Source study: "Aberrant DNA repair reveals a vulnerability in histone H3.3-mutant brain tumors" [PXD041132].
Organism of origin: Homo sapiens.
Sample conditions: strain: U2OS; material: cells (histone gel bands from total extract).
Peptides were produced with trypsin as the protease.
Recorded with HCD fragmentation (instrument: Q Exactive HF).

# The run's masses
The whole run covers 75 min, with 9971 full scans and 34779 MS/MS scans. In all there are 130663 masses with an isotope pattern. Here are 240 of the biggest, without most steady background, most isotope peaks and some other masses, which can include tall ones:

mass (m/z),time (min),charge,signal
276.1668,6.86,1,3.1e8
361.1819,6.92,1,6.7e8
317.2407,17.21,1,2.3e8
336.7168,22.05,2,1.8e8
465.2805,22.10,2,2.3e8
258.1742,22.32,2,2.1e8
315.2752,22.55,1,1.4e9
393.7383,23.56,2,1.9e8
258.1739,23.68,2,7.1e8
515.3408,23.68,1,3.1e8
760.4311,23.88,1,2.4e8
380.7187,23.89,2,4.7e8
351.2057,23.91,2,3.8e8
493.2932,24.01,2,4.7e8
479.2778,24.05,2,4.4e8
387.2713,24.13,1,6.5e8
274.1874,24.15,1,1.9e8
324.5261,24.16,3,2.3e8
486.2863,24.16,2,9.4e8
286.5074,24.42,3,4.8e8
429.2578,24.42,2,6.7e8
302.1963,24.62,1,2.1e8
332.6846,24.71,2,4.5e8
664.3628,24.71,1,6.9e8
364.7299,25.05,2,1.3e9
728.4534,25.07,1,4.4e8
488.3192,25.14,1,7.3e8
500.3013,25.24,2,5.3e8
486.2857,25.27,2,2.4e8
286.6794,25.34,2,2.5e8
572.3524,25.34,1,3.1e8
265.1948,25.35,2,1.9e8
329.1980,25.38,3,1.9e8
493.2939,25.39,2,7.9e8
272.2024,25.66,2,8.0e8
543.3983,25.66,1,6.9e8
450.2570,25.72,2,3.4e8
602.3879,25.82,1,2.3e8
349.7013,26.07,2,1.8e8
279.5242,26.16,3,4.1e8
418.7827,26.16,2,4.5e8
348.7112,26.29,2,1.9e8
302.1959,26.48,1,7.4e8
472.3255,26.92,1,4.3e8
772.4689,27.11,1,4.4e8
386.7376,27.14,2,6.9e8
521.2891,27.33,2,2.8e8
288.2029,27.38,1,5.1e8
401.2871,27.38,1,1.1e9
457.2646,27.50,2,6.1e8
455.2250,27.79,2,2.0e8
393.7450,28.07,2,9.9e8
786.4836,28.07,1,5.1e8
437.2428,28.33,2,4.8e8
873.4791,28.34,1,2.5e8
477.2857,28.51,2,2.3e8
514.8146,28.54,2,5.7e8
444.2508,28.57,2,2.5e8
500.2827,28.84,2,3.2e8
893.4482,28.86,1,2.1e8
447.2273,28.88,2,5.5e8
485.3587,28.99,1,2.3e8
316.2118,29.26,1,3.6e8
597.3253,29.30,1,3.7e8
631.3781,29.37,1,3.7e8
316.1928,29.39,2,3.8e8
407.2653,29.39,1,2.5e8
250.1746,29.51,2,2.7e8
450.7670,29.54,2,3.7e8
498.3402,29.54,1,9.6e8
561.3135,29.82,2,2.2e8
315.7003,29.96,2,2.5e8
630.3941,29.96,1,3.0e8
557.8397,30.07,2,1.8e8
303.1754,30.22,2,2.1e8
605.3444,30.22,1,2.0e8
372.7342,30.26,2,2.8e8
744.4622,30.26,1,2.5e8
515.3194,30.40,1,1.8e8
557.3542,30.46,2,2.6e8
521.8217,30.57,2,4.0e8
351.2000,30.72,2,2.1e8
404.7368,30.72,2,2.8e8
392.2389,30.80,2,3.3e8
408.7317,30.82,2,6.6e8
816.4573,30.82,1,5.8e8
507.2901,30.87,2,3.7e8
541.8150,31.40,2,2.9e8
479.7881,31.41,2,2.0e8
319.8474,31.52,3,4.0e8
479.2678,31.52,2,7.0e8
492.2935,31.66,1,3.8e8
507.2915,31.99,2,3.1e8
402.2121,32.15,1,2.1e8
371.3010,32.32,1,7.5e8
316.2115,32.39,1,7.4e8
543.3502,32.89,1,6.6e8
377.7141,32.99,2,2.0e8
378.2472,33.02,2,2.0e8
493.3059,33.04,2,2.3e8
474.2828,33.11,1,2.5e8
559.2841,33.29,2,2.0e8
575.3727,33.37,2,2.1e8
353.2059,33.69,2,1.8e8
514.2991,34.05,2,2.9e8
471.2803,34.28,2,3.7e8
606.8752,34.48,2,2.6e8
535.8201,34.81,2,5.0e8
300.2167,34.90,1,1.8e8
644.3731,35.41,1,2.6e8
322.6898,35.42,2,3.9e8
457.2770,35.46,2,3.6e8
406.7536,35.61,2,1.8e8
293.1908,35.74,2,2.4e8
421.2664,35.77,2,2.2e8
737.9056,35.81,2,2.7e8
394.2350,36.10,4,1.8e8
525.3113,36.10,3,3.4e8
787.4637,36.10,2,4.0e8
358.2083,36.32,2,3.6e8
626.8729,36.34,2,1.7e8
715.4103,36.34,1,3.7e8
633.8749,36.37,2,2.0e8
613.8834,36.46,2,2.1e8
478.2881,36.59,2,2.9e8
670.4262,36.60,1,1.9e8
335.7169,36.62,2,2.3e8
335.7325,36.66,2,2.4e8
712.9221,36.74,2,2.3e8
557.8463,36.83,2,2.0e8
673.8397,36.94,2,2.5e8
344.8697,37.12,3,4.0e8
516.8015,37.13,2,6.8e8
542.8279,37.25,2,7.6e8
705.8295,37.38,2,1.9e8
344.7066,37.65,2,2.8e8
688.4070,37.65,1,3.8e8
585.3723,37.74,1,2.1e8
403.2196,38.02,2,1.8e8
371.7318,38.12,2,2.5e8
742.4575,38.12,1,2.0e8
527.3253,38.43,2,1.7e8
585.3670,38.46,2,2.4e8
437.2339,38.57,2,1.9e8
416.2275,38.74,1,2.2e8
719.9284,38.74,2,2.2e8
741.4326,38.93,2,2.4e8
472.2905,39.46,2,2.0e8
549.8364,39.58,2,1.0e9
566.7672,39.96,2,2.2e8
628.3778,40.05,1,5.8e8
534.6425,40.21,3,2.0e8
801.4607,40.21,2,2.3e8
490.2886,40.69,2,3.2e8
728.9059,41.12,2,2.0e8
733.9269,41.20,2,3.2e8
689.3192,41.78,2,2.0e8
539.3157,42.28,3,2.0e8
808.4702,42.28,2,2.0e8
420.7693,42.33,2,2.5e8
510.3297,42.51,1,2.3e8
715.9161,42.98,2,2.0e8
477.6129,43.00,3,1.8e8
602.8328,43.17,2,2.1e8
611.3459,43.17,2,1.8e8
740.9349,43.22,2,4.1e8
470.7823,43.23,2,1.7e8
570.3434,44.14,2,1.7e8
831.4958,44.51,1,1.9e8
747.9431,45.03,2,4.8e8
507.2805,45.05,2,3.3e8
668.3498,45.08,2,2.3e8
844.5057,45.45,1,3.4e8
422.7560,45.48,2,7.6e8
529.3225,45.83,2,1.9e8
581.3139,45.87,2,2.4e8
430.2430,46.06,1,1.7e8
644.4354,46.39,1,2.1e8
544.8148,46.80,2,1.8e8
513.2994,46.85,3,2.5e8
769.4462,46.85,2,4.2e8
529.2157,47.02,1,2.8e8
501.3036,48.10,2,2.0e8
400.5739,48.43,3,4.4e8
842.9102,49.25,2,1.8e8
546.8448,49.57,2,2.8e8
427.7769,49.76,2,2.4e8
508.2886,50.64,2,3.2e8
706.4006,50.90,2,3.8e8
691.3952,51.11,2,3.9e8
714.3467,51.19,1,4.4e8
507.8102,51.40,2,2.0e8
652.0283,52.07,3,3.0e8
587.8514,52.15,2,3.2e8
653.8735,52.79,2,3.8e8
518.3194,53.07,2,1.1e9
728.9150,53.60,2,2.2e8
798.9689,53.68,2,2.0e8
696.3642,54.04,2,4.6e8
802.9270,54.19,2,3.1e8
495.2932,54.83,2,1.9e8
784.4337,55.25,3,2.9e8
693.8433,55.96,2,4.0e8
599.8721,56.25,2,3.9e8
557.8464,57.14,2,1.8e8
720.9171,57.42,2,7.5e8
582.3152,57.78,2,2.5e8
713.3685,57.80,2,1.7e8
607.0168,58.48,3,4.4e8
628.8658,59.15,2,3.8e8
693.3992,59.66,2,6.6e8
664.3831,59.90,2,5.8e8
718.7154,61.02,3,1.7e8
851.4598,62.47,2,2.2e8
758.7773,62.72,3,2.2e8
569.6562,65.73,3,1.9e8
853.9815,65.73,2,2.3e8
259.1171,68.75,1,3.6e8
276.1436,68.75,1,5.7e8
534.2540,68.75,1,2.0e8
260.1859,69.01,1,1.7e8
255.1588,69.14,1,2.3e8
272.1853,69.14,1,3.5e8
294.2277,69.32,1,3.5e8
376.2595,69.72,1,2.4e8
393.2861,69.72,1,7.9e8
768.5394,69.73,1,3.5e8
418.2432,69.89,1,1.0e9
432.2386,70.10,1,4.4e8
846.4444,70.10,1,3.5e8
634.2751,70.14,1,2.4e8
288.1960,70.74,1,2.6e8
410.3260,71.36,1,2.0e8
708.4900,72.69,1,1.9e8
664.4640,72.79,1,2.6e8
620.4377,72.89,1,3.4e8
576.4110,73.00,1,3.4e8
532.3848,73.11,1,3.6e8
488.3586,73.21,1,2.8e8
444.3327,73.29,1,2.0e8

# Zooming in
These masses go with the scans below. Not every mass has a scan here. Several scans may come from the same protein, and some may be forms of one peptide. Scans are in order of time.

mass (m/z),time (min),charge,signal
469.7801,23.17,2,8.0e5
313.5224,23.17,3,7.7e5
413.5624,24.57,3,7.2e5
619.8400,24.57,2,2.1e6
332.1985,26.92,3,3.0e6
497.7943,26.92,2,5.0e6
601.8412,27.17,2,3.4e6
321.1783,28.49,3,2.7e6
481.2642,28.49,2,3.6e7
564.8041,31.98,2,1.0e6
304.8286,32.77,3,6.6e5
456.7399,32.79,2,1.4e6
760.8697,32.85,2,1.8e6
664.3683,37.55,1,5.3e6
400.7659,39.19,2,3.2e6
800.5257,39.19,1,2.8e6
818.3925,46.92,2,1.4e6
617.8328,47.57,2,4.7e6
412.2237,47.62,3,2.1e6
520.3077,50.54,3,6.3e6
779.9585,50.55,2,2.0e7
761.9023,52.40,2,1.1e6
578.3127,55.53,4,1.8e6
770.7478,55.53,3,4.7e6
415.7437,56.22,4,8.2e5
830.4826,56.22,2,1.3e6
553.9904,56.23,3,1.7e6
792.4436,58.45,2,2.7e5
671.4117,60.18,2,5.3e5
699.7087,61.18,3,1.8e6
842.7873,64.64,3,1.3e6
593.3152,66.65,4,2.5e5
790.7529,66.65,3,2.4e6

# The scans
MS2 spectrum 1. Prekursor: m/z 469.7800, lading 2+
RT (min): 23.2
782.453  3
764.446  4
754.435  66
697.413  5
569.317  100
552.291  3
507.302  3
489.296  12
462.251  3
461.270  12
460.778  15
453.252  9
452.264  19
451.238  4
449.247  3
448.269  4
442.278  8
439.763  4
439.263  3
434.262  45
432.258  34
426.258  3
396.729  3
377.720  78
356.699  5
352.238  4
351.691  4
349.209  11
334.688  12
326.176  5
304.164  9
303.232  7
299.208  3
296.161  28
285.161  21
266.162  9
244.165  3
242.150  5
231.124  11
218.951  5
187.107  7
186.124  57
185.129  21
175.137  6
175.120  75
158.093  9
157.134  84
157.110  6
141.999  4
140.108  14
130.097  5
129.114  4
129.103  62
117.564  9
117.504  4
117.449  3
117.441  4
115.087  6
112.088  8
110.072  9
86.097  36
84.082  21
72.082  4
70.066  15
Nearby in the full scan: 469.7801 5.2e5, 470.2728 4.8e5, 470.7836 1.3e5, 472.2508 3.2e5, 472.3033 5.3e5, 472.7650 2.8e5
Hits:
1) ALGKHKER | firm, 99%
From: Heterogeneous nuclear ribonucleoprotein F (HNRNPF, P52597) (or a close relative)
Assigned peaks:
y1 +R: 175.120
y2 +E: 304.164
y3 +K: 432.258
y4 +H: 569.317
y4^2: 285.161
y5 +K: 697.413
y5^2: 349.209
y6 +G: 754.435
y6^2: 377.720
y7^2 +L: 434.262
b2 +AL: 185.129
b3 +G: 242.150
b5 +KH: 507.302
b7 +KE: 764.446
y1-H2O: 157.110
y1-NH3: 158.093
y4-NH3: 552.291
b4-H2O: 352.238
b5-H2O: 489.296
a2: 157.134
precursor-H2O^2: 460.778
precursor-NH3^2: 461.270
internal GK: 186.124
internal KH: 266.162
internal LGK: 299.208
immonium K-NH3: 84.082
immonium L/I: 86.097
immonium H: 110.072
immonium R-NH3: 112.088
immonium R: 129.114

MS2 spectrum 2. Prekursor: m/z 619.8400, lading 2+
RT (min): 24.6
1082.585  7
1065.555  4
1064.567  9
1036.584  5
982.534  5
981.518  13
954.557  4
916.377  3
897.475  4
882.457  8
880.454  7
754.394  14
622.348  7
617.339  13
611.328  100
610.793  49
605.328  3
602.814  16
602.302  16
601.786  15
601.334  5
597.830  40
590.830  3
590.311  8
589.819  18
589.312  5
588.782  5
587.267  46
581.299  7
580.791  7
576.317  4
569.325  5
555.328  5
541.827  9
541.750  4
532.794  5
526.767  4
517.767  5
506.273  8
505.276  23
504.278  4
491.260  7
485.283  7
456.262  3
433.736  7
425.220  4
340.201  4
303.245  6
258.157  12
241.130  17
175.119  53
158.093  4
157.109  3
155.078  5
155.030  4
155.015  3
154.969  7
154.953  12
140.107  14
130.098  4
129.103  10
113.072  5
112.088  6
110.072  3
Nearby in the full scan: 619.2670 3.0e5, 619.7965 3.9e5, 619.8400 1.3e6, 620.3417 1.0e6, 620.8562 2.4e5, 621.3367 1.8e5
Hits:
1) TRVQHGSNK(+56.03)R | good, 90%
From: Large ribosomal subunit protein uL23m (MRPL23, Q16540)
Assigned peaks:
y1 +R: 175.119
y5: 617.339
y6 +H: 754.394
y7 +Q: 882.457
y8 +V: 981.518
y8^2: 491.260
y9^2 +R: 569.325
b2 +TR: 258.157
b4 +VQ: 485.283
b5 +H: 622.348
b8 +GSN: 880.454
b9 +K(+56.03): 1064.567
y1-H2O: 157.109
y1-NH3: 158.093
y3-NH3: 456.262
b2-NH3: 241.130
b3-NH3: 340.201
precursor-NH3^2: 611.328
immonium H: 110.072
immonium R-NH3: 112.088

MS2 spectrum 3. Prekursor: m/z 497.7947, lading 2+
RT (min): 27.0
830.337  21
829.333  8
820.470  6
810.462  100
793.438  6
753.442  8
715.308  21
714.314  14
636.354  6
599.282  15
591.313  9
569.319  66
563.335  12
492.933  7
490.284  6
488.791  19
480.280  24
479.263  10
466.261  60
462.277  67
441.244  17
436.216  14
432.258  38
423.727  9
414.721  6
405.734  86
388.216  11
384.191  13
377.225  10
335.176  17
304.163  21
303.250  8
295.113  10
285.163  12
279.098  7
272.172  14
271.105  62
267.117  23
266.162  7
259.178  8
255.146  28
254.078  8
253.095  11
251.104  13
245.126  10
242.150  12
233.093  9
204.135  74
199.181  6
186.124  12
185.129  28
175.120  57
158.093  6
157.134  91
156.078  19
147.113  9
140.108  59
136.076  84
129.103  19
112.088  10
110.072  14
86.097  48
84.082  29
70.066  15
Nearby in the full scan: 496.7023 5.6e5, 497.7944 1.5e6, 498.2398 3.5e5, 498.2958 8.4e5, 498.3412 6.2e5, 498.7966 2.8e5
Compared with scan 1, the neutral mass is about 56.03 Da heavier. The peaks in common include scan 1's b2, b3, y1, y2, y3, y4 and y4^2. Shifted by that mass, divided by the ion's charge: scan 1's b5 to 563.335, b7 to 820.470, y5 to 753.442, y5^2 to 377.225, y6 to 810.462.
Hits:
1) ALGK(+56.03)HKER | good, 90%
From: Heterogeneous nuclear ribonucleoprotein F (HNRNPF, P52597) (or a close relative)
Assigned peaks:
y1 +R: 175.120
y2 +E: 304.163
y3 +K: 432.258
y4 +H: 569.319
y4^2: 285.163
y5 +K(+56.03): 753.442
y5^2: 377.225
y6 +G: 810.462
y6^2: 405.734
y7^2 +L: 462.277
b2 +AL: 185.129
b3 +G: 242.150
b5 +K(+56.03)H: 563.335
b7 +KE: 820.470
y1-NH3: 158.093
y6-NH3: 793.438
a2: 157.134
precursor-H2O^2: 488.791
internal HK: 266.162
immonium K-NH3: 84.082
immonium L/I: 86.097
immonium H: 110.072
immonium R-NH3: 112.088

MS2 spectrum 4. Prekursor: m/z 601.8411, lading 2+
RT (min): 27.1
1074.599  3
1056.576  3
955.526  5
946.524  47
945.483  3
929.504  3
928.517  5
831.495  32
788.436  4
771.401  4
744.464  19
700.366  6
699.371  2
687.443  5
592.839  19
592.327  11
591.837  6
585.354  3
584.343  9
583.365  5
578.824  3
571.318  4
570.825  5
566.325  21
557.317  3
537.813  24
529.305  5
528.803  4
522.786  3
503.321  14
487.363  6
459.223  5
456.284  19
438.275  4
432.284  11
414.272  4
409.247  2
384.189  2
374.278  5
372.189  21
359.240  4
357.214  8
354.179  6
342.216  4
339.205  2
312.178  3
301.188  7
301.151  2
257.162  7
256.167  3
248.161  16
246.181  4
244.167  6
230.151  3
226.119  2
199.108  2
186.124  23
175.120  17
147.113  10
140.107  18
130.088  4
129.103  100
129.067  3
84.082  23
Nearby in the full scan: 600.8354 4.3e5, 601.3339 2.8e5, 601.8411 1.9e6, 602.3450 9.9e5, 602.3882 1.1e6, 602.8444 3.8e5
Hits:
1) KAGDITNK(+56.03)ATK | fair, 80%
2) KAGDITNAK(+56.03)TK | speculative, 5%
The peaks leave doubt about the order of one residue pair.
From: Integrin-binding sialoprotein (IBSP, P21815), if the peptide is right
Assigned peaks (first sequence):
y1 +K: 147.113
y2 +T: 248.161
y4 +K(+56.03)A: 503.321
y7 +ITN: 831.495
y8 +D: 946.524
b3 +KAG: 257.162
b4 +D: 372.189
b7 +ITN: 700.366
b9 +K(+56.03)A: 955.526
b10 +T: 1056.576
y1-H2O: 129.103
y1-NH3: 130.088
y2-H2O: 230.151
y3-H2O: 301.188
y8-H2O: 928.517
y8-NH3: 929.504
b4-H2O: 354.179
precursor-H2O^2: 592.839
internal K(+56.03)AT-H2O: 339.205
internal K(+56.03)AT: 357.214
immonium K-NH3: 84.082

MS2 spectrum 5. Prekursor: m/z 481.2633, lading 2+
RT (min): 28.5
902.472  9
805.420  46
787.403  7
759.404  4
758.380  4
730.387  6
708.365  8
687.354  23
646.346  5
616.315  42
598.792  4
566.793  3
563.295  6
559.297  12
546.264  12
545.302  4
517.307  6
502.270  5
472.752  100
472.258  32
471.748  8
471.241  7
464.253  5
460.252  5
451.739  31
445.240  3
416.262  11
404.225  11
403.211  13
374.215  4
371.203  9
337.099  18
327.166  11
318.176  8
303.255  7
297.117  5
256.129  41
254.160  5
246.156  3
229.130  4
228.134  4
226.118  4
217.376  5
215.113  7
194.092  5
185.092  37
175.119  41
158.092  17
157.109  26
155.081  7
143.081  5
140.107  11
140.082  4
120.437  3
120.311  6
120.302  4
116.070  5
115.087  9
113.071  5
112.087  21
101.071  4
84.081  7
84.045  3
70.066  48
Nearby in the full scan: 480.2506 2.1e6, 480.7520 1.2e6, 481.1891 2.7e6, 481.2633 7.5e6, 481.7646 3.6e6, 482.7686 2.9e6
Hits:
1) RPYEK(+56.03)GR | good, 90%
From: DnaJ homolog subfamily A member 1 (DNAJA1, P31689)
Assigned peaks:
y1 +R: 175.119
y3 +K(+56.03)G: 416.262
y4 +E: 545.302
y5 +Y: 708.365
y6 +P: 805.420
y6^2: 403.211
b2 +RP: 254.160
b4 +YE: 546.264
b5 +K(+56.03): 730.387
b6 +G: 787.403
y1-H2O: 157.109
y1-NH3: 158.092
y2-NH3: 215.113
precursor-H2O^2: 472.258
precursor-NH3^2: 472.752
immonium P: 70.066
immonium E-H2O: 84.045
immonium R-NH3: 112.087

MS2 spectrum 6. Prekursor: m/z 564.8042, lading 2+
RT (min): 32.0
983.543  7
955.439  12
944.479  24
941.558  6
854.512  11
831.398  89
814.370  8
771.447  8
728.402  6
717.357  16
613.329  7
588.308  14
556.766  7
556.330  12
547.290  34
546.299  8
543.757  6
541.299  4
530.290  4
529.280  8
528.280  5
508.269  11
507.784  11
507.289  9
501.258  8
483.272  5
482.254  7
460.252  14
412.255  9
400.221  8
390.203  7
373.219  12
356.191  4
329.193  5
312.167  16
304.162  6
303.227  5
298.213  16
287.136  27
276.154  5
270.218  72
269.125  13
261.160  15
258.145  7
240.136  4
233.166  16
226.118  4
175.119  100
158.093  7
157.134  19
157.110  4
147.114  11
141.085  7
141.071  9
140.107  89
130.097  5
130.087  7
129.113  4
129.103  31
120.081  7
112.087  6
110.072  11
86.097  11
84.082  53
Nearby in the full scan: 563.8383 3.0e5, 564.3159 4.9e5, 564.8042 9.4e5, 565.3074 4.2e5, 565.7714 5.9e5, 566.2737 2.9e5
Hits:
1) K(+56.03)LNEQSPTR | good, 85%
2) (+56.03)-KLNEQSPTR | speculative, 5%
The peaks do not settle the modification site.
From: Vesicle-trafficking protein SEC22b (SEC22B, O75396)
Assigned peaks (first sequence):
y1 +R: 175.119
y3 +PT: 373.219
y4 +S: 460.252
y5 +Q: 588.308
y6 +E: 717.357
y7 +N: 831.398
y8 +L: 944.479
b2 +K(+56.03)L: 298.213
b3 +N: 412.255
b4 +E: 541.299
y1-H2O: 157.110
y1-NH3: 158.093
y3-NH3: 356.191
y7-NH3: 814.370
a1: 157.134
a2: 270.218
immonium L/I: 86.097
immonium R-NH3: 112.087
immonium R: 129.113

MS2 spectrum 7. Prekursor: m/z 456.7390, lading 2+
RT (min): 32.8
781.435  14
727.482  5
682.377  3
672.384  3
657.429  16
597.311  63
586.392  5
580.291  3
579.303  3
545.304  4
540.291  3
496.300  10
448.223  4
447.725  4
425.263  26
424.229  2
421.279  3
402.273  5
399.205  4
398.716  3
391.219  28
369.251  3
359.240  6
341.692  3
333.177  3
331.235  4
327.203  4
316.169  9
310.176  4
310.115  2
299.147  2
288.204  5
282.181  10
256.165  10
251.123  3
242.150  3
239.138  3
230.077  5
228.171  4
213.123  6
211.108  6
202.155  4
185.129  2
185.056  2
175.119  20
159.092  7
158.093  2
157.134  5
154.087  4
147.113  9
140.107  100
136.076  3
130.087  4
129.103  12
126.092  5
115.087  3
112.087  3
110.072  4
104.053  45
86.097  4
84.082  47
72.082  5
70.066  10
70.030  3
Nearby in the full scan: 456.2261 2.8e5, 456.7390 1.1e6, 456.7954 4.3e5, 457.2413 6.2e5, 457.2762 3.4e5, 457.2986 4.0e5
Hits:
1) MK(+56.03)GDHLR | good, 90%
From: m7GpppX diphosphatase (DCPS, Q96C86)
Assigned peaks:
y1 +R: 175.119
y2 +L: 288.204
y3 +H: 425.263
y4 +D: 540.291
y5 +G: 597.311
y6 +K(+56.03): 781.435
y6^2: 391.219
b2 +MK(+56.03): 316.169
y1-NH3: 158.093
y5-H2O: 579.303
y5-NH3: 580.291
precursor-NH3^2: 448.223
internal GDH: 310.115
immonium L/I: 86.097
immonium M: 104.053
immonium H: 110.072
immonium R-NH3: 112.087

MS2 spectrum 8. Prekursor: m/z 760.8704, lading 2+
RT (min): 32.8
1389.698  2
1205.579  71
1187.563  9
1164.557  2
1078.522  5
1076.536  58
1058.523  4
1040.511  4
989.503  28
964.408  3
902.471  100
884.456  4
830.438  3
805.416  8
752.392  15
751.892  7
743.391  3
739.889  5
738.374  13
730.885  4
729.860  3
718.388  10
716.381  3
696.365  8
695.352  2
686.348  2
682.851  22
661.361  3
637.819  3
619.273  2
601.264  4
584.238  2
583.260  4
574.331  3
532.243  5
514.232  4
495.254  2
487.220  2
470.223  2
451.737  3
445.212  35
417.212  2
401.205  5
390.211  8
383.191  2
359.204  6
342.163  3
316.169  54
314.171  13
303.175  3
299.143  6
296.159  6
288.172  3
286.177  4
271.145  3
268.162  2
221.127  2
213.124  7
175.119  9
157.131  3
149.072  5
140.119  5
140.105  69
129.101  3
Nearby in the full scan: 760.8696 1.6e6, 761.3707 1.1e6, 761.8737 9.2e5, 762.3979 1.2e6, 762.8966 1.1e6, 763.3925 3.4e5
Hits:
1) MK(+56.03)ESSPSGSK(+56.03)SQR | good, 90%
From: MICOS complex subunit MIC19 (CHCHD3, Q9NX63)
Assigned peaks:
y1 +R: 175.119
y2 +Q: 303.175
y3 +S: 390.211
y4 +K(+56.03): 574.331
y5 +S: 661.361
y6 +G: 718.388
y7 +S: 805.416
y8 +P: 902.471
y8^2: 451.737
y9 +S: 989.503
y9^2: 495.254
y10 +S: 1076.536
y11 +E: 1205.579
y12 +K(+56.03): 1389.698
y12^2: 695.352
b2 +MK(+56.03): 316.169
b3 +E: 445.212
b4 +S: 532.243
b5 +S: 619.273
y8-H2O: 884.456
y10-H2O: 1058.523
y11-H2O: 1187.563
y12-H2O^2: 686.348
b2-NH3: 299.143
b4-H2O: 514.232
b5-H2O: 601.264
a2: 288.172
a3: 417.212
internal K(+56.03)E-CO: 286.177
internal K(+56.03)E-H2O: 296.159
internal K(+56.03)E: 314.171
internal K(+56.03)ES-H2O: 383.191
internal K(+56.03)ES: 401.205

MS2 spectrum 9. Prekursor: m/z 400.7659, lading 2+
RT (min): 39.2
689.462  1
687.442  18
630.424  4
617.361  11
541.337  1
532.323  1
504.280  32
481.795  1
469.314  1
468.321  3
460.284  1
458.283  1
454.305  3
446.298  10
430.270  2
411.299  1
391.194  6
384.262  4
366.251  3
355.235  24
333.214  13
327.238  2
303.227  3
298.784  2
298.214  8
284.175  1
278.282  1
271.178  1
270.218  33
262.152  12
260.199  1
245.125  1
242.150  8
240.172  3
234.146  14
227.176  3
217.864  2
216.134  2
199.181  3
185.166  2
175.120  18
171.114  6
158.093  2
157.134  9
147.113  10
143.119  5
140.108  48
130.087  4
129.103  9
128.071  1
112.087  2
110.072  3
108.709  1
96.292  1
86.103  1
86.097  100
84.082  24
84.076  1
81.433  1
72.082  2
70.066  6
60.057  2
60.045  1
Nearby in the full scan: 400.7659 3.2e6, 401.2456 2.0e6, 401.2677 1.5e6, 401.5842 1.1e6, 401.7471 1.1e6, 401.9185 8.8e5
Hits:
1) LGK(+56.03)IVSK | good, 90%
From: Calumenin (CALU, O43852)
Assigned peaks:
y1 +K: 147.113
y2 +S: 234.146
y3 +V: 333.214
y4 +I: 446.298
y5 +K(+56.03): 630.424
y6 +G: 687.442
b2 +LG: 171.114
b3 +K(+56.03): 355.235
b4 +I: 468.321
y1-H2O: 129.103
y1-NH3: 130.087
y2-H2O: 216.134
a2: 143.119
a3: 327.238
internal GK(+56.03): 242.150
internal K(+56.03)I-CO: 270.218
internal K(+56.03)I: 298.214
internal GK(+56.03)IV: 454.305
immonium S: 60.045
immonium V: 72.082
immonium K-NH3: 84.082
immonium L/I: 86.097

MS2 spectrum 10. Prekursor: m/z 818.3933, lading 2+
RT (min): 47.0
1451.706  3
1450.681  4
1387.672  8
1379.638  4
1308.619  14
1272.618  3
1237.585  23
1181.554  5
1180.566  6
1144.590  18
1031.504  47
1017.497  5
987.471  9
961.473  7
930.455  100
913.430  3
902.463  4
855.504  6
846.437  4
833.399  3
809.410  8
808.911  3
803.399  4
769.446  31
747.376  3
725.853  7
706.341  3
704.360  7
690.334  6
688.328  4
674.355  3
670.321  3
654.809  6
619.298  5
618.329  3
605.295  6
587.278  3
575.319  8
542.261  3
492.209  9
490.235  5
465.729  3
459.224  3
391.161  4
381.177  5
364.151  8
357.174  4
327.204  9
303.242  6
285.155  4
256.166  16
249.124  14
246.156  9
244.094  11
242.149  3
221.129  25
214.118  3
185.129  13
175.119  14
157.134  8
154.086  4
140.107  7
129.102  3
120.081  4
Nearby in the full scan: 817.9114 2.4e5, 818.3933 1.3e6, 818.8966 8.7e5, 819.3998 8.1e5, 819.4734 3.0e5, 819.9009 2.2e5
Hits:
1) TFDQLTPEESK(+56.03)ER | good, 90%
From: Calumenin (CALU, O43852)
Assigned peaks:
y1 +R: 175.119
y4 +SK(+56.03)E: 575.319
y5 +E: 704.360
y6 +E: 833.399
y7 +P: 930.455
y7^2: 465.729
y8 +T: 1031.504
y9 +L: 1144.590
y11 +DQ: 1387.672
b2 +TF: 249.124
b3 +D: 364.151
b4 +Q: 492.209
b5 +L: 605.295
b6 +T: 706.341
b7 +P: 803.399
y7-NH3: 913.430
b5-H2O: 587.278
b6-H2O: 688.328
a2: 221.129
internal QL: 242.149
internal DQ: 244.094
internal FDQ: 391.161
immonium F: 120.081

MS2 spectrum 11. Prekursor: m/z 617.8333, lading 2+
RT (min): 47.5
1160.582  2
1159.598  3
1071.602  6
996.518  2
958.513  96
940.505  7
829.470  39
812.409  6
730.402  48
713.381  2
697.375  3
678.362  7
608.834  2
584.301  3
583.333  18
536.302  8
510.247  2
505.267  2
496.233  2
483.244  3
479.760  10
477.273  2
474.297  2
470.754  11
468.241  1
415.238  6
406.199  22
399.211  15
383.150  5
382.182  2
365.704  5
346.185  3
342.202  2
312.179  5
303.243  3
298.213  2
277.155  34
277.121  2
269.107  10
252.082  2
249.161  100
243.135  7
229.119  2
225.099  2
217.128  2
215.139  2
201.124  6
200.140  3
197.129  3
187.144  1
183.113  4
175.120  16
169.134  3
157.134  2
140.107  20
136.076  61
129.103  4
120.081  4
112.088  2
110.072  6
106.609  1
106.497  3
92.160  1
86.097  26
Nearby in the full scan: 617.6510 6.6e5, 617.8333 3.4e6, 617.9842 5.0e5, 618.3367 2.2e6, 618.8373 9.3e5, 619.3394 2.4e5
Hits:
1) YIEVFK(+56.03)SHR | good, 90%
From: Heterogeneous nuclear ribonucleoprotein F (HNRNPF, P52597)
Assigned peaks:
y1 +R: 175.120
y2 +H: 312.179
y3 +S: 399.211
y4 +K(+56.03): 583.333
y5 +F: 730.402
y5^2: 365.704
y6 +V: 829.470
y6^2: 415.238
y7 +E: 958.513
y7^2: 479.760
y8 +I: 1071.602
y8^2: 536.302
b2 +YI: 277.155
b3 +E: 406.199
b4 +V: 505.267
y3-NH3: 382.182
y5-NH3: 713.381
y7-H2O: 940.505
y7-H2O^2: 470.754
a2: 249.161
a4: 477.273
precursor-H2O^2: 608.834
internal EV-CO: 201.124
internal IE-CO: 215.139
internal SH: 225.099
internal EV: 229.119
internal IE: 243.135
internal IEV: 342.202
immonium L/I: 86.097
immonium H: 110.072
immonium R-NH3: 112.088
immonium F: 120.081
immonium Y: 136.076

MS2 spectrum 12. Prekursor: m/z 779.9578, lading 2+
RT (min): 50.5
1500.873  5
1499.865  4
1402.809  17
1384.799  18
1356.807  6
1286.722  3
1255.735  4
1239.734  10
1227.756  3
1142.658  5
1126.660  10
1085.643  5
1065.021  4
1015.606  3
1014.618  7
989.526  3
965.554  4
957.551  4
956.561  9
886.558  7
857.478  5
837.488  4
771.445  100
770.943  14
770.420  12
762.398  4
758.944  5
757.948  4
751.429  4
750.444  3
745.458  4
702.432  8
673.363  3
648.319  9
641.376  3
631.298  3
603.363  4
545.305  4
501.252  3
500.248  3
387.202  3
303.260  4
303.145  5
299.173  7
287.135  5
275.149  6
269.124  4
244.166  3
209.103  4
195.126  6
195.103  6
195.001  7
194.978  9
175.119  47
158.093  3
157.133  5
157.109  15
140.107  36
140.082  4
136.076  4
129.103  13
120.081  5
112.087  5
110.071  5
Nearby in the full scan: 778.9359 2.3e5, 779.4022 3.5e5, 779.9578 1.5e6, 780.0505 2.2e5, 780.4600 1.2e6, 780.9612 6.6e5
Hits:
1) RYIGIVK(+56.03)QAGLER | good, 90%
From: Heterogeneous nuclear ribonucleoprotein F (HNRNPF, P52597)
Assigned peaks:
y1 +R: 175.119
y5: 545.305
y6 +Q: 673.363
y7 +K(+56.03): 857.478
y8 +V: 956.561
y10 +GI: 1126.660
y11 +I: 1239.734
y12 +Y: 1402.809
b5: 603.363
b6 +V: 702.432
b7 +K(+56.03): 886.558
b8 +Q: 1014.618
b9 +A: 1085.643
b10 +G: 1142.658
b11 +L: 1255.735
b12 +E: 1384.799
y1-H2O: 157.109
y1-NH3: 158.093
y2-NH3: 287.135
b2-NH3: 303.145
a11: 1227.756
a12: 1356.807
precursor-H2O^2: 770.943
precursor-NH3^2: 771.445
immonium R-NH3: 112.087
immonium Y: 136.076

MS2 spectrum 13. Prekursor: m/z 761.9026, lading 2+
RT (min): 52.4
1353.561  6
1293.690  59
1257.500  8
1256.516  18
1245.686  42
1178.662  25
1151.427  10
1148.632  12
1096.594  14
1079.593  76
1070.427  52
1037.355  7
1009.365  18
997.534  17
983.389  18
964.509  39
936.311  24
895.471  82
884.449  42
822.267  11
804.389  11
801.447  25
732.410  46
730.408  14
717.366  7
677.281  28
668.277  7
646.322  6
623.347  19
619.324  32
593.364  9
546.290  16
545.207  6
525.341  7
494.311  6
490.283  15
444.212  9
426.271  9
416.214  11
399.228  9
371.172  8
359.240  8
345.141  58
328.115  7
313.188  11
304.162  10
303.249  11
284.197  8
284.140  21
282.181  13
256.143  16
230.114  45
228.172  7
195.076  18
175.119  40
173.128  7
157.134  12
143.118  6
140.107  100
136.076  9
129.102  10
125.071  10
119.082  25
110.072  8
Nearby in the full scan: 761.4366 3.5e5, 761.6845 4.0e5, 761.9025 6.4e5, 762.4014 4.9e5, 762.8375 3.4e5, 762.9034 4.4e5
Hits:
1) TQDVK(+56.03)YIEMK(+56.03)R | good, 90%
From: Probable U3 small nucleolar RNA-associated protein 11 (UTP11, Q9Y3A2)
Assigned peaks:
y1 +R: 175.119
y2 +K(+56.03): 359.240
y3 +M: 490.283
y4 +E: 619.324
y5 +I: 732.410
y6 +Y: 895.471
y7 +K(+56.03): 1079.593
y8 +V: 1178.662
y9 +D: 1293.690
b2 +TQ: 230.114
b3 +D: 345.141
b4 +V: 444.212
b3-NH3: 328.115
a4: 416.214
immonium Y: 136.076

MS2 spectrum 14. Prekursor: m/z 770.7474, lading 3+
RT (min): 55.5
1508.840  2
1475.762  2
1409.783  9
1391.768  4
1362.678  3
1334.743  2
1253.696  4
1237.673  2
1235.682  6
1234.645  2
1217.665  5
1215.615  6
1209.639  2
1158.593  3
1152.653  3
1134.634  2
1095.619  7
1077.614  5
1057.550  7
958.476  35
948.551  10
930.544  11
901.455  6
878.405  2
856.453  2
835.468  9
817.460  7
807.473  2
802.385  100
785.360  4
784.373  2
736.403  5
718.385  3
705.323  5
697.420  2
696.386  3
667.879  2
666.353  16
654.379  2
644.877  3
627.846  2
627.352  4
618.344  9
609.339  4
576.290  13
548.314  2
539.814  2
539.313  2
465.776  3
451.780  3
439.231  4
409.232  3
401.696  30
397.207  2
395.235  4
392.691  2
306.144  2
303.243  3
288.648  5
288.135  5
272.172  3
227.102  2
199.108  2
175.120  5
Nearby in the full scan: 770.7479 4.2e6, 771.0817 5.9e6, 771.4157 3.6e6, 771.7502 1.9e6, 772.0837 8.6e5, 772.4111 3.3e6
Hits:
1) ETK(+56.03)K(+56.03)HVLFGTVGVPEHTYR | good, 85%
From: Thy-1 membrane glycoprotein (THY1, P04216)
Assigned peaks:
y1 +R: 175.120
y3 +TY: 439.231
y4 +H: 576.290
y4^2: 288.648
y6 +PE: 802.385
y6^2: 401.696
y7 +V: 901.455
y8 +G: 958.476
y9 +V: 1057.550
y10 +T: 1158.593
y11 +G: 1215.615
y12 +F: 1362.678
y13 +L: 1475.762
y15^2 +HV: 856.453
b5: 736.403
b6 +V: 835.468
b7 +L: 948.551
b8 +F: 1095.619
b8^2: 548.314
b9 +G: 1152.653
b10 +T: 1253.696
b10^2: 627.352
b12 +VG: 1409.783
b13 +V: 1508.840
y6-H2O: 784.373
y6-NH3: 785.360
y6-H2O^2: 392.691
b3-H2O: 397.207
b3-H2O^2: 199.108
b5-H2O: 718.385
b6-H2O: 817.460
b6-H2O^2: 409.232
b7-H2O: 930.544
b7-H2O^2: 465.776
b8-H2O: 1077.614
b8-H2O^2: 539.313
b9-H2O: 1134.634
b10-H2O: 1235.682
b10-H2O^2: 618.344
b11-H2O: 1334.743
b11-H2O^2: 667.879
b12-H2O: 1391.768
b12-H2O^2: 696.386
a6: 807.473
internal PE: 227.102
internal FGT-H2O: 288.135
internal FGT: 306.144
b8-H2O^2 isotope: 539.814

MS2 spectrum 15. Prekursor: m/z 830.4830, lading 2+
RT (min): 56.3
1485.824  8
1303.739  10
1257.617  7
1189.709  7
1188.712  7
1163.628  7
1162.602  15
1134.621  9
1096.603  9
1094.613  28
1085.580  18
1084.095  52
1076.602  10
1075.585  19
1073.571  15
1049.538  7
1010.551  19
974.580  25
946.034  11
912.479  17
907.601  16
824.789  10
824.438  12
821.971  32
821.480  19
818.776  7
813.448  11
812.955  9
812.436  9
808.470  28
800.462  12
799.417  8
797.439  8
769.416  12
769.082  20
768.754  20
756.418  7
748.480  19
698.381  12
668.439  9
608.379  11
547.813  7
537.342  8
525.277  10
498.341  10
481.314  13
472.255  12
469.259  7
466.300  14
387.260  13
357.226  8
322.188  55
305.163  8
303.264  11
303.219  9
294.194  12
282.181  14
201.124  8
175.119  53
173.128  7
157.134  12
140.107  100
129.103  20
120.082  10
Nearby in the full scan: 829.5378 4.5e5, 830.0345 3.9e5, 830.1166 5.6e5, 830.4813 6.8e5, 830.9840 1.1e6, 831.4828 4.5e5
Hits:
1) SLRDLTPEHLPLLR | firm, 99%
From: m7GpppX diphosphatase (DCPS, Q96C86)
Assigned peaks:
y1 +R: 175.119
y4 +PLL: 498.341
y6 +HL: 748.480
y8 +PE: 974.580
y10 +LT: 1188.712
y11 +D: 1303.739
b2 +SL: 201.124
b3 +R: 357.226
b4 +D: 472.255
b8: 912.479
b9 +H: 1049.538
b9^2: 525.277
y4-NH3: 481.314
a2: 173.128
precursor-H2O^2: 821.480
precursor-NH3^2: 821.971
y10 isotope: 1189.709

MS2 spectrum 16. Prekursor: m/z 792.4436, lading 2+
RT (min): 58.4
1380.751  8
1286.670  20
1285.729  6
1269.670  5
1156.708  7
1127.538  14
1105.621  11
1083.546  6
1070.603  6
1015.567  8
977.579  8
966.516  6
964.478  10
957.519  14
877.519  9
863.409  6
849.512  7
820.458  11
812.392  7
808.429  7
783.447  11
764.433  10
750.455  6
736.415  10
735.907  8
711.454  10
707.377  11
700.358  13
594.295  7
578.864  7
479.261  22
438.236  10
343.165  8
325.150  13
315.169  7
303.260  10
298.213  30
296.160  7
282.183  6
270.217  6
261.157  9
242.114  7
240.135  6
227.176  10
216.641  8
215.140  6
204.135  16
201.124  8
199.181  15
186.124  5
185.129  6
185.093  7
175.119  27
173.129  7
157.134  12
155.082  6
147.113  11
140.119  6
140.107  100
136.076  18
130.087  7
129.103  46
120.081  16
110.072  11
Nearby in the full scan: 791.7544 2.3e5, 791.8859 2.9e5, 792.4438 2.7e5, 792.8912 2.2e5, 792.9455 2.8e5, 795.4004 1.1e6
Hits:
1) LK(+56.03)SELHLLDFQGK | good, 90%
From: Probable U3 small nucleolar RNA-associated protein 11 (UTP11, Q9Y3A2)
Assigned peaks:
y1 +K: 147.113
y2 +G: 204.135
y4 +FQ: 479.261
y5 +D: 594.295
y6 +L: 707.377
y7 +L: 820.458
y8 +H: 957.519
y9 +L: 1070.603
y11 +SE: 1286.670
y12^2 +K(+56.03): 735.907
b2 +LK(+56.03): 298.213
b6: 764.433
b7 +L: 877.519
b9 +LD: 1105.621
b11 +FQ: 1380.751
y1-H2O: 129.103
y1-NH3: 130.087
y2-H2O: 186.124
y3-NH3: 315.169
y11-NH3: 1269.670
a2: 270.217
precursor-H2O^2: 783.447
immonium H: 110.072
immonium F: 120.081
y12^2 isotope: 736.415

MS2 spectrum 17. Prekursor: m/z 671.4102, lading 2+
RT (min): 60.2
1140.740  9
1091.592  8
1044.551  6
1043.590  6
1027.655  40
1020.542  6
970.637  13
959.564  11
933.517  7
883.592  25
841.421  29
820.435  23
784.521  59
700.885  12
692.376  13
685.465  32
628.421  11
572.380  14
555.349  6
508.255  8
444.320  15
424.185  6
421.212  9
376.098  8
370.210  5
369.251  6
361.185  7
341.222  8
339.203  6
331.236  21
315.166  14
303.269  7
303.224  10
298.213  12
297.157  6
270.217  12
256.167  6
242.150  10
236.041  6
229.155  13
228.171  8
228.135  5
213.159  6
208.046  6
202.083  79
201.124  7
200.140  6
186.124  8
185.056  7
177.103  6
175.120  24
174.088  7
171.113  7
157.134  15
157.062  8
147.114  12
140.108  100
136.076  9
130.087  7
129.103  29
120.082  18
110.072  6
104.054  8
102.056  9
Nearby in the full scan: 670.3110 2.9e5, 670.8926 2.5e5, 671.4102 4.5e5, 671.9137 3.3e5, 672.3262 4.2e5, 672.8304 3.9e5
Hits:
1) SNLGSVVLQLK(+56.03)K | good, 90%
From: ATP-dependent RNA helicase DHX15 (DHX15, O43143)
Assigned peaks:
y1 +K: 147.114
y2 +K(+56.03): 331.236
y3 +L: 444.320
y4 +Q: 572.380
y5 +L: 685.465
y8 +SVV: 970.637
y9 +G: 1027.655
y10 +L: 1140.740
b2 +SN: 202.083
b3 +L: 315.166
y1-H2O: 129.103
y1-NH3: 130.087
y4-NH3: 555.349
b2-NH3: 185.056
b3-H2O: 297.157
a2: 174.088
internal VLQ: 341.222

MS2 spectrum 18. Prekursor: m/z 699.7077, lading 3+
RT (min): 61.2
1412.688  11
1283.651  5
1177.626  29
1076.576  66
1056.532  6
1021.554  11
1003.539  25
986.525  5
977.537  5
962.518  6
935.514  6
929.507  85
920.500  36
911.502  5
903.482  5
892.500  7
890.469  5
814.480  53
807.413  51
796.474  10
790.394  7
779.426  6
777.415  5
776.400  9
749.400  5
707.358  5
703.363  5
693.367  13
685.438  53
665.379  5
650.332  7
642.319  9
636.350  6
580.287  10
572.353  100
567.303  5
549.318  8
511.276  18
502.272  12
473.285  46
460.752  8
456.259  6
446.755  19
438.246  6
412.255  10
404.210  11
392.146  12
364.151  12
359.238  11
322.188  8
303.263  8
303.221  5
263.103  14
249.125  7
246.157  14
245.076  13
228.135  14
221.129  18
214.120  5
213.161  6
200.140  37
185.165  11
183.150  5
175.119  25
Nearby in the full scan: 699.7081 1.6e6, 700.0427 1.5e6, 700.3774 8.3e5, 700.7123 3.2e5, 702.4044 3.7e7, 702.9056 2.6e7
Hits:
1) NIK(+56.03)HSGNITFDEIVNIAR | good, 90%
From: Large ribosomal subunit protein uL11 (RPL12, P30050)
Assigned peaks:
y1 +R: 175.119
y2 +A: 246.157
y3 +I: 359.238
y4 +N: 473.285
y5 +V: 572.353
y6 +I: 685.438
y7 +E: 814.480
y8 +D: 929.507
y9 +F: 1076.576
y10 +T: 1177.626
b2 +NI: 228.135
b3 +K(+56.03): 412.255
b4 +H: 549.318
b5 +S: 636.350
b6 +G: 693.367
b7 +N: 807.413
b7^2: 404.210
b8 +I: 920.500
b8^2: 460.752
b9 +T: 1021.554
b9^2: 511.276
b11 +FD: 1283.651
b11^2: 642.319
b12 +E: 1412.688
y4-NH3: 456.259
y7-H2O: 796.474
y8-H2O: 911.502
b7-NH3: 790.394
b9-H2O: 1003.539
b9-H2O^2: 502.272
a2: 200.140
a6: 665.379
a8: 892.500
internal IV-CO: 185.165
internal IV: 213.161
internal VN: 214.120
internal TF-CO: 221.129
internal DE: 245.076
internal TF: 249.125
internal FD: 263.103
internal K(+56.03)H: 322.188
internal TFD: 364.151
internal FDE: 392.146

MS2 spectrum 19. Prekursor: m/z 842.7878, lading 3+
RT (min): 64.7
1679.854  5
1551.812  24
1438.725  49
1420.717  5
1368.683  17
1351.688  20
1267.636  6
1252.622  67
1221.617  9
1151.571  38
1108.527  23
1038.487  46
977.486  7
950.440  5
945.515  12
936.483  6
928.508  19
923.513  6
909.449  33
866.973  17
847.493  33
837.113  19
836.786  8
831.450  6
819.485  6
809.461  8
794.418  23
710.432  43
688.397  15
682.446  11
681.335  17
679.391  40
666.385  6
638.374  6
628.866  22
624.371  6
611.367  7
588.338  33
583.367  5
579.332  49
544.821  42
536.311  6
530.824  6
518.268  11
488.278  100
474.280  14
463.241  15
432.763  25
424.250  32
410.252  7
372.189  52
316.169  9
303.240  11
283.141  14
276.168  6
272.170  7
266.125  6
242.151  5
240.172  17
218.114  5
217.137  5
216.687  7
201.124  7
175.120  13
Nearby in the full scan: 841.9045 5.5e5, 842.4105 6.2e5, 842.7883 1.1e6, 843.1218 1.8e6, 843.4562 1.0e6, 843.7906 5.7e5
Hits:
1) RGK(+56.03)NVVHQLSVTLEDLYNGATR | good, 85%
From: DnaJ homolog subfamily A member 1 (DNAJA1, P31689)
Assigned peaks:
y1 +R: 175.120
y2 +T: 276.168
y5 +NGA: 518.268
y6 +Y: 681.335
y7 +L: 794.418
y8 +D: 909.449
y9 +E: 1038.487
y10 +L: 1151.571
y11 +T: 1252.622
y12 +V: 1351.688
y13 +S: 1438.725
y14 +L: 1551.812
y15 +Q: 1679.854
b5: 611.367
b6 +V: 710.432
b7 +H: 847.493
b7^2: 424.250
b8^2 +Q: 488.278
b9^2 +L: 544.821
b10^2 +S: 588.338
b12^2 +VT: 688.397
b14^2 +LE: 809.461
b15^2 +D: 866.973
b16^2 +L: 923.513
y13-H2O: 1420.717
b9-NH3^2: 536.311
b10-H2O^2: 579.332
b11-H2O^2: 628.866
b12-H2O^2: 679.391
a5: 583.367
precursor-H2O^3: 836.786
precursor-NH3^3: 837.113
internal LS: 201.124
internal GK(+56.03): 242.151
internal HQ: 266.125

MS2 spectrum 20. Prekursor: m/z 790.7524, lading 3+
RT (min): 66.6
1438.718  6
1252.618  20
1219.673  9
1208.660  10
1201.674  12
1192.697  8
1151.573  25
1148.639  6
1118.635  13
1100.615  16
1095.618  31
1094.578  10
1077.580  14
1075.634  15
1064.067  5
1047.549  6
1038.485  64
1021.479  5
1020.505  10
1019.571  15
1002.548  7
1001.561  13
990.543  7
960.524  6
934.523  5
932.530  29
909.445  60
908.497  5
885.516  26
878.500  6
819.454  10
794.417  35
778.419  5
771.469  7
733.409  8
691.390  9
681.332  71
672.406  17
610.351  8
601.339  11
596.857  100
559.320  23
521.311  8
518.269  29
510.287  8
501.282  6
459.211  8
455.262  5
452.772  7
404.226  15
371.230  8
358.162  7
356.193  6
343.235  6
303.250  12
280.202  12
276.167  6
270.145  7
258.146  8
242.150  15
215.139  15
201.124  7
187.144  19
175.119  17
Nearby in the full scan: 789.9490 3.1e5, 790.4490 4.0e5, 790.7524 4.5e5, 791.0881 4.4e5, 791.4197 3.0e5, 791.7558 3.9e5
Relative to scan 19, the neutral mass is about 156.11 Da lighter. Recurring here: that scan's y5, y6, y7, y8, y9, y10, y11 and y13. Moved by the same mass, divided by the ion's charge: that scan's b5 to 455.262 (b4 here), b7 to 691.390 (b6 here), b10^2 to 510.287 (b9^2 here), b12^2 to 610.351 (b11^2 here).
Hits:
1) GK(+56.03)NVVHQLSVTLEDLYNGATR | good, 90%
From: DnaJ homolog subfamily A member 1 (DNAJA1, P31689)
Assigned peaks:
y1 +R: 175.119
y2 +T: 276.167
y4 +GA: 404.226
y5 +N: 518.269
y6 +Y: 681.332
y7 +L: 794.417
y8 +D: 909.445
y9 +E: 1038.485
y10 +L: 1151.573
y11 +T: 1252.618
y13 +SV: 1438.718
b2 +GK(+56.03): 242.150
b3 +N: 356.193
b4 +V: 455.262
b6 +VH: 691.390
b7 +Q: 819.454
b8 +L: 932.530
b9 +S: 1019.571
b9^2: 510.287
b10 +V: 1118.635
b11 +T: 1219.673
b11^2: 610.351
b9-H2O: 1001.561
b9-NH3: 1002.548
b9-H2O^2: 501.282
b10-H2O: 1100.615
b11-H2O: 1201.674
b11-H2O^2: 601.339
internal TL-CO: 187.144
internal LS: 201.124
internal TL: 215.139
internal LED: 358.162
internal TLED: 459.211

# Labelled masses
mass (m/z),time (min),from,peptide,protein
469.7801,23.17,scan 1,ALGKHKER,HNRNPF (or a close relative)
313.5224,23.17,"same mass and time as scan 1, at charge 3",ALGKHKER,HNRNPF (or a close relative)
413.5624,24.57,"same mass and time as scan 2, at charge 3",TRVQHGSNK(+56.03)R,MRPL23
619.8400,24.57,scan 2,TRVQHGSNK(+56.03)R,MRPL23
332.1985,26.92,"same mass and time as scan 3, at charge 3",ALGK(+56.03)HKER,HNRNPF (or a close relative)
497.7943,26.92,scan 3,ALGK(+56.03)HKER,HNRNPF (or a close relative)
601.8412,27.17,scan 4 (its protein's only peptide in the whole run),KAGDITNK(+56.03)ATK (uncertain),"IBSP, if the peptide is right (rests on one peptide)"
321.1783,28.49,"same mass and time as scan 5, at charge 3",RPYEK(+56.03)GR,DNAJA1
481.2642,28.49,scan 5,RPYEK(+56.03)GR,DNAJA1
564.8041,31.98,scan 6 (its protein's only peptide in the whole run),K(+56.03)LNEQSPTR (site uncertain),SEC22B (rests on one peptide)
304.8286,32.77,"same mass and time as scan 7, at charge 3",MK(+56.03)GDHLR,DCPS
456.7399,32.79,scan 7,MK(+56.03)GDHLR,DCPS
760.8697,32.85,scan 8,MK(+56.03)ESSPSGSK(+56.03)SQR,CHCHD3
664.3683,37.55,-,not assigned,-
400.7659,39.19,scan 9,LGK(+56.03)IVSK,CALU
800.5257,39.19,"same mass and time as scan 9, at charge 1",LGK(+56.03)IVSK,CALU
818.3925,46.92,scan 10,TFDQLTPEESK(+56.03)ER,CALU
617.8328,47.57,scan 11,YIEVFK(+56.03)SHR,HNRNPF
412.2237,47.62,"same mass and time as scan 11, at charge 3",YIEVFK(+56.03)SHR,HNRNPF
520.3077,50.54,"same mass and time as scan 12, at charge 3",RYIGIVK(+56.03)QAGLER,HNRNPF
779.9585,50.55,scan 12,RYIGIVK(+56.03)QAGLER,HNRNPF
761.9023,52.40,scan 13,TQDVK(+56.03)YIEMK(+56.03)R,UTP11
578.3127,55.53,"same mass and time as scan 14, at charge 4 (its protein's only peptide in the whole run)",ETK(+56.03)K(+56.03)HVLFGTVGVPEHTYR,THY1 (rests on one peptide)
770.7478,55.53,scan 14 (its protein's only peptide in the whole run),ETK(+56.03)K(+56.03)HVLFGTVGVPEHTYR,THY1 (rests on one peptide)
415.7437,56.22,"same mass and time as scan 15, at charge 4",SLRDLTPEHLPLLR,DCPS
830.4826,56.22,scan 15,SLRDLTPEHLPLLR,DCPS
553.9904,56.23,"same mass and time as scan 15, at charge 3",SLRDLTPEHLPLLR,DCPS
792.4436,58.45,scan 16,LK(+56.03)SELHLLDFQGK,UTP11
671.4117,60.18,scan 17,SNLGSVVLQLK(+56.03)K,DHX15
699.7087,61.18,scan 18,NIK(+56.03)HSGNITFDEIVNIAR,RPL12
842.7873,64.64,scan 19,RGK(+56.03)NVVHQLSVTLEDLYNGATR,DNAJA1
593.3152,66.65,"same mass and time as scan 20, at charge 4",GK(+56.03)NVVHQLSVTLEDLYNGATR,DNAJA1
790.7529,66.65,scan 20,GK(+56.03)NVVHQLSVTLEDLYNGATR,DNAJA1

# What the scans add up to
- Scans 1, 3, 11 and 12: 3 peptides of Heterogeneous nuclear ribonucleoprotein F (HNRNPF, P52597). These scans cover residues 82-90, 168-175 and 218-230 of its 415 residues. 1 of the peptides could also come from a close relative.
- Scans 5, 19 and 20: 3 peptides of DnaJ homolog subfamily A member 1 (DNAJA1, P31689). These scans cover residues 103-124 and 313-319 of its 397 residues.
- Scans 7 and 15: 2 peptides of m7GpppX diphosphatase (DCPS, Q96C86). These scans cover residues 229-242 and 258-264 of its 337 residues.
- Scans 9 and 10: 2 peptides of Calumenin (CALU, O43852). These scans cover residues 60-79 of its 315 residues.
- Scans 13 and 16: 2 peptides of Probable U3 small nucleolar RNA-associated protein 11 (UTP11, Q9Y3A2). These scans cover residues 99-109 and 119-131 of its 253 residues.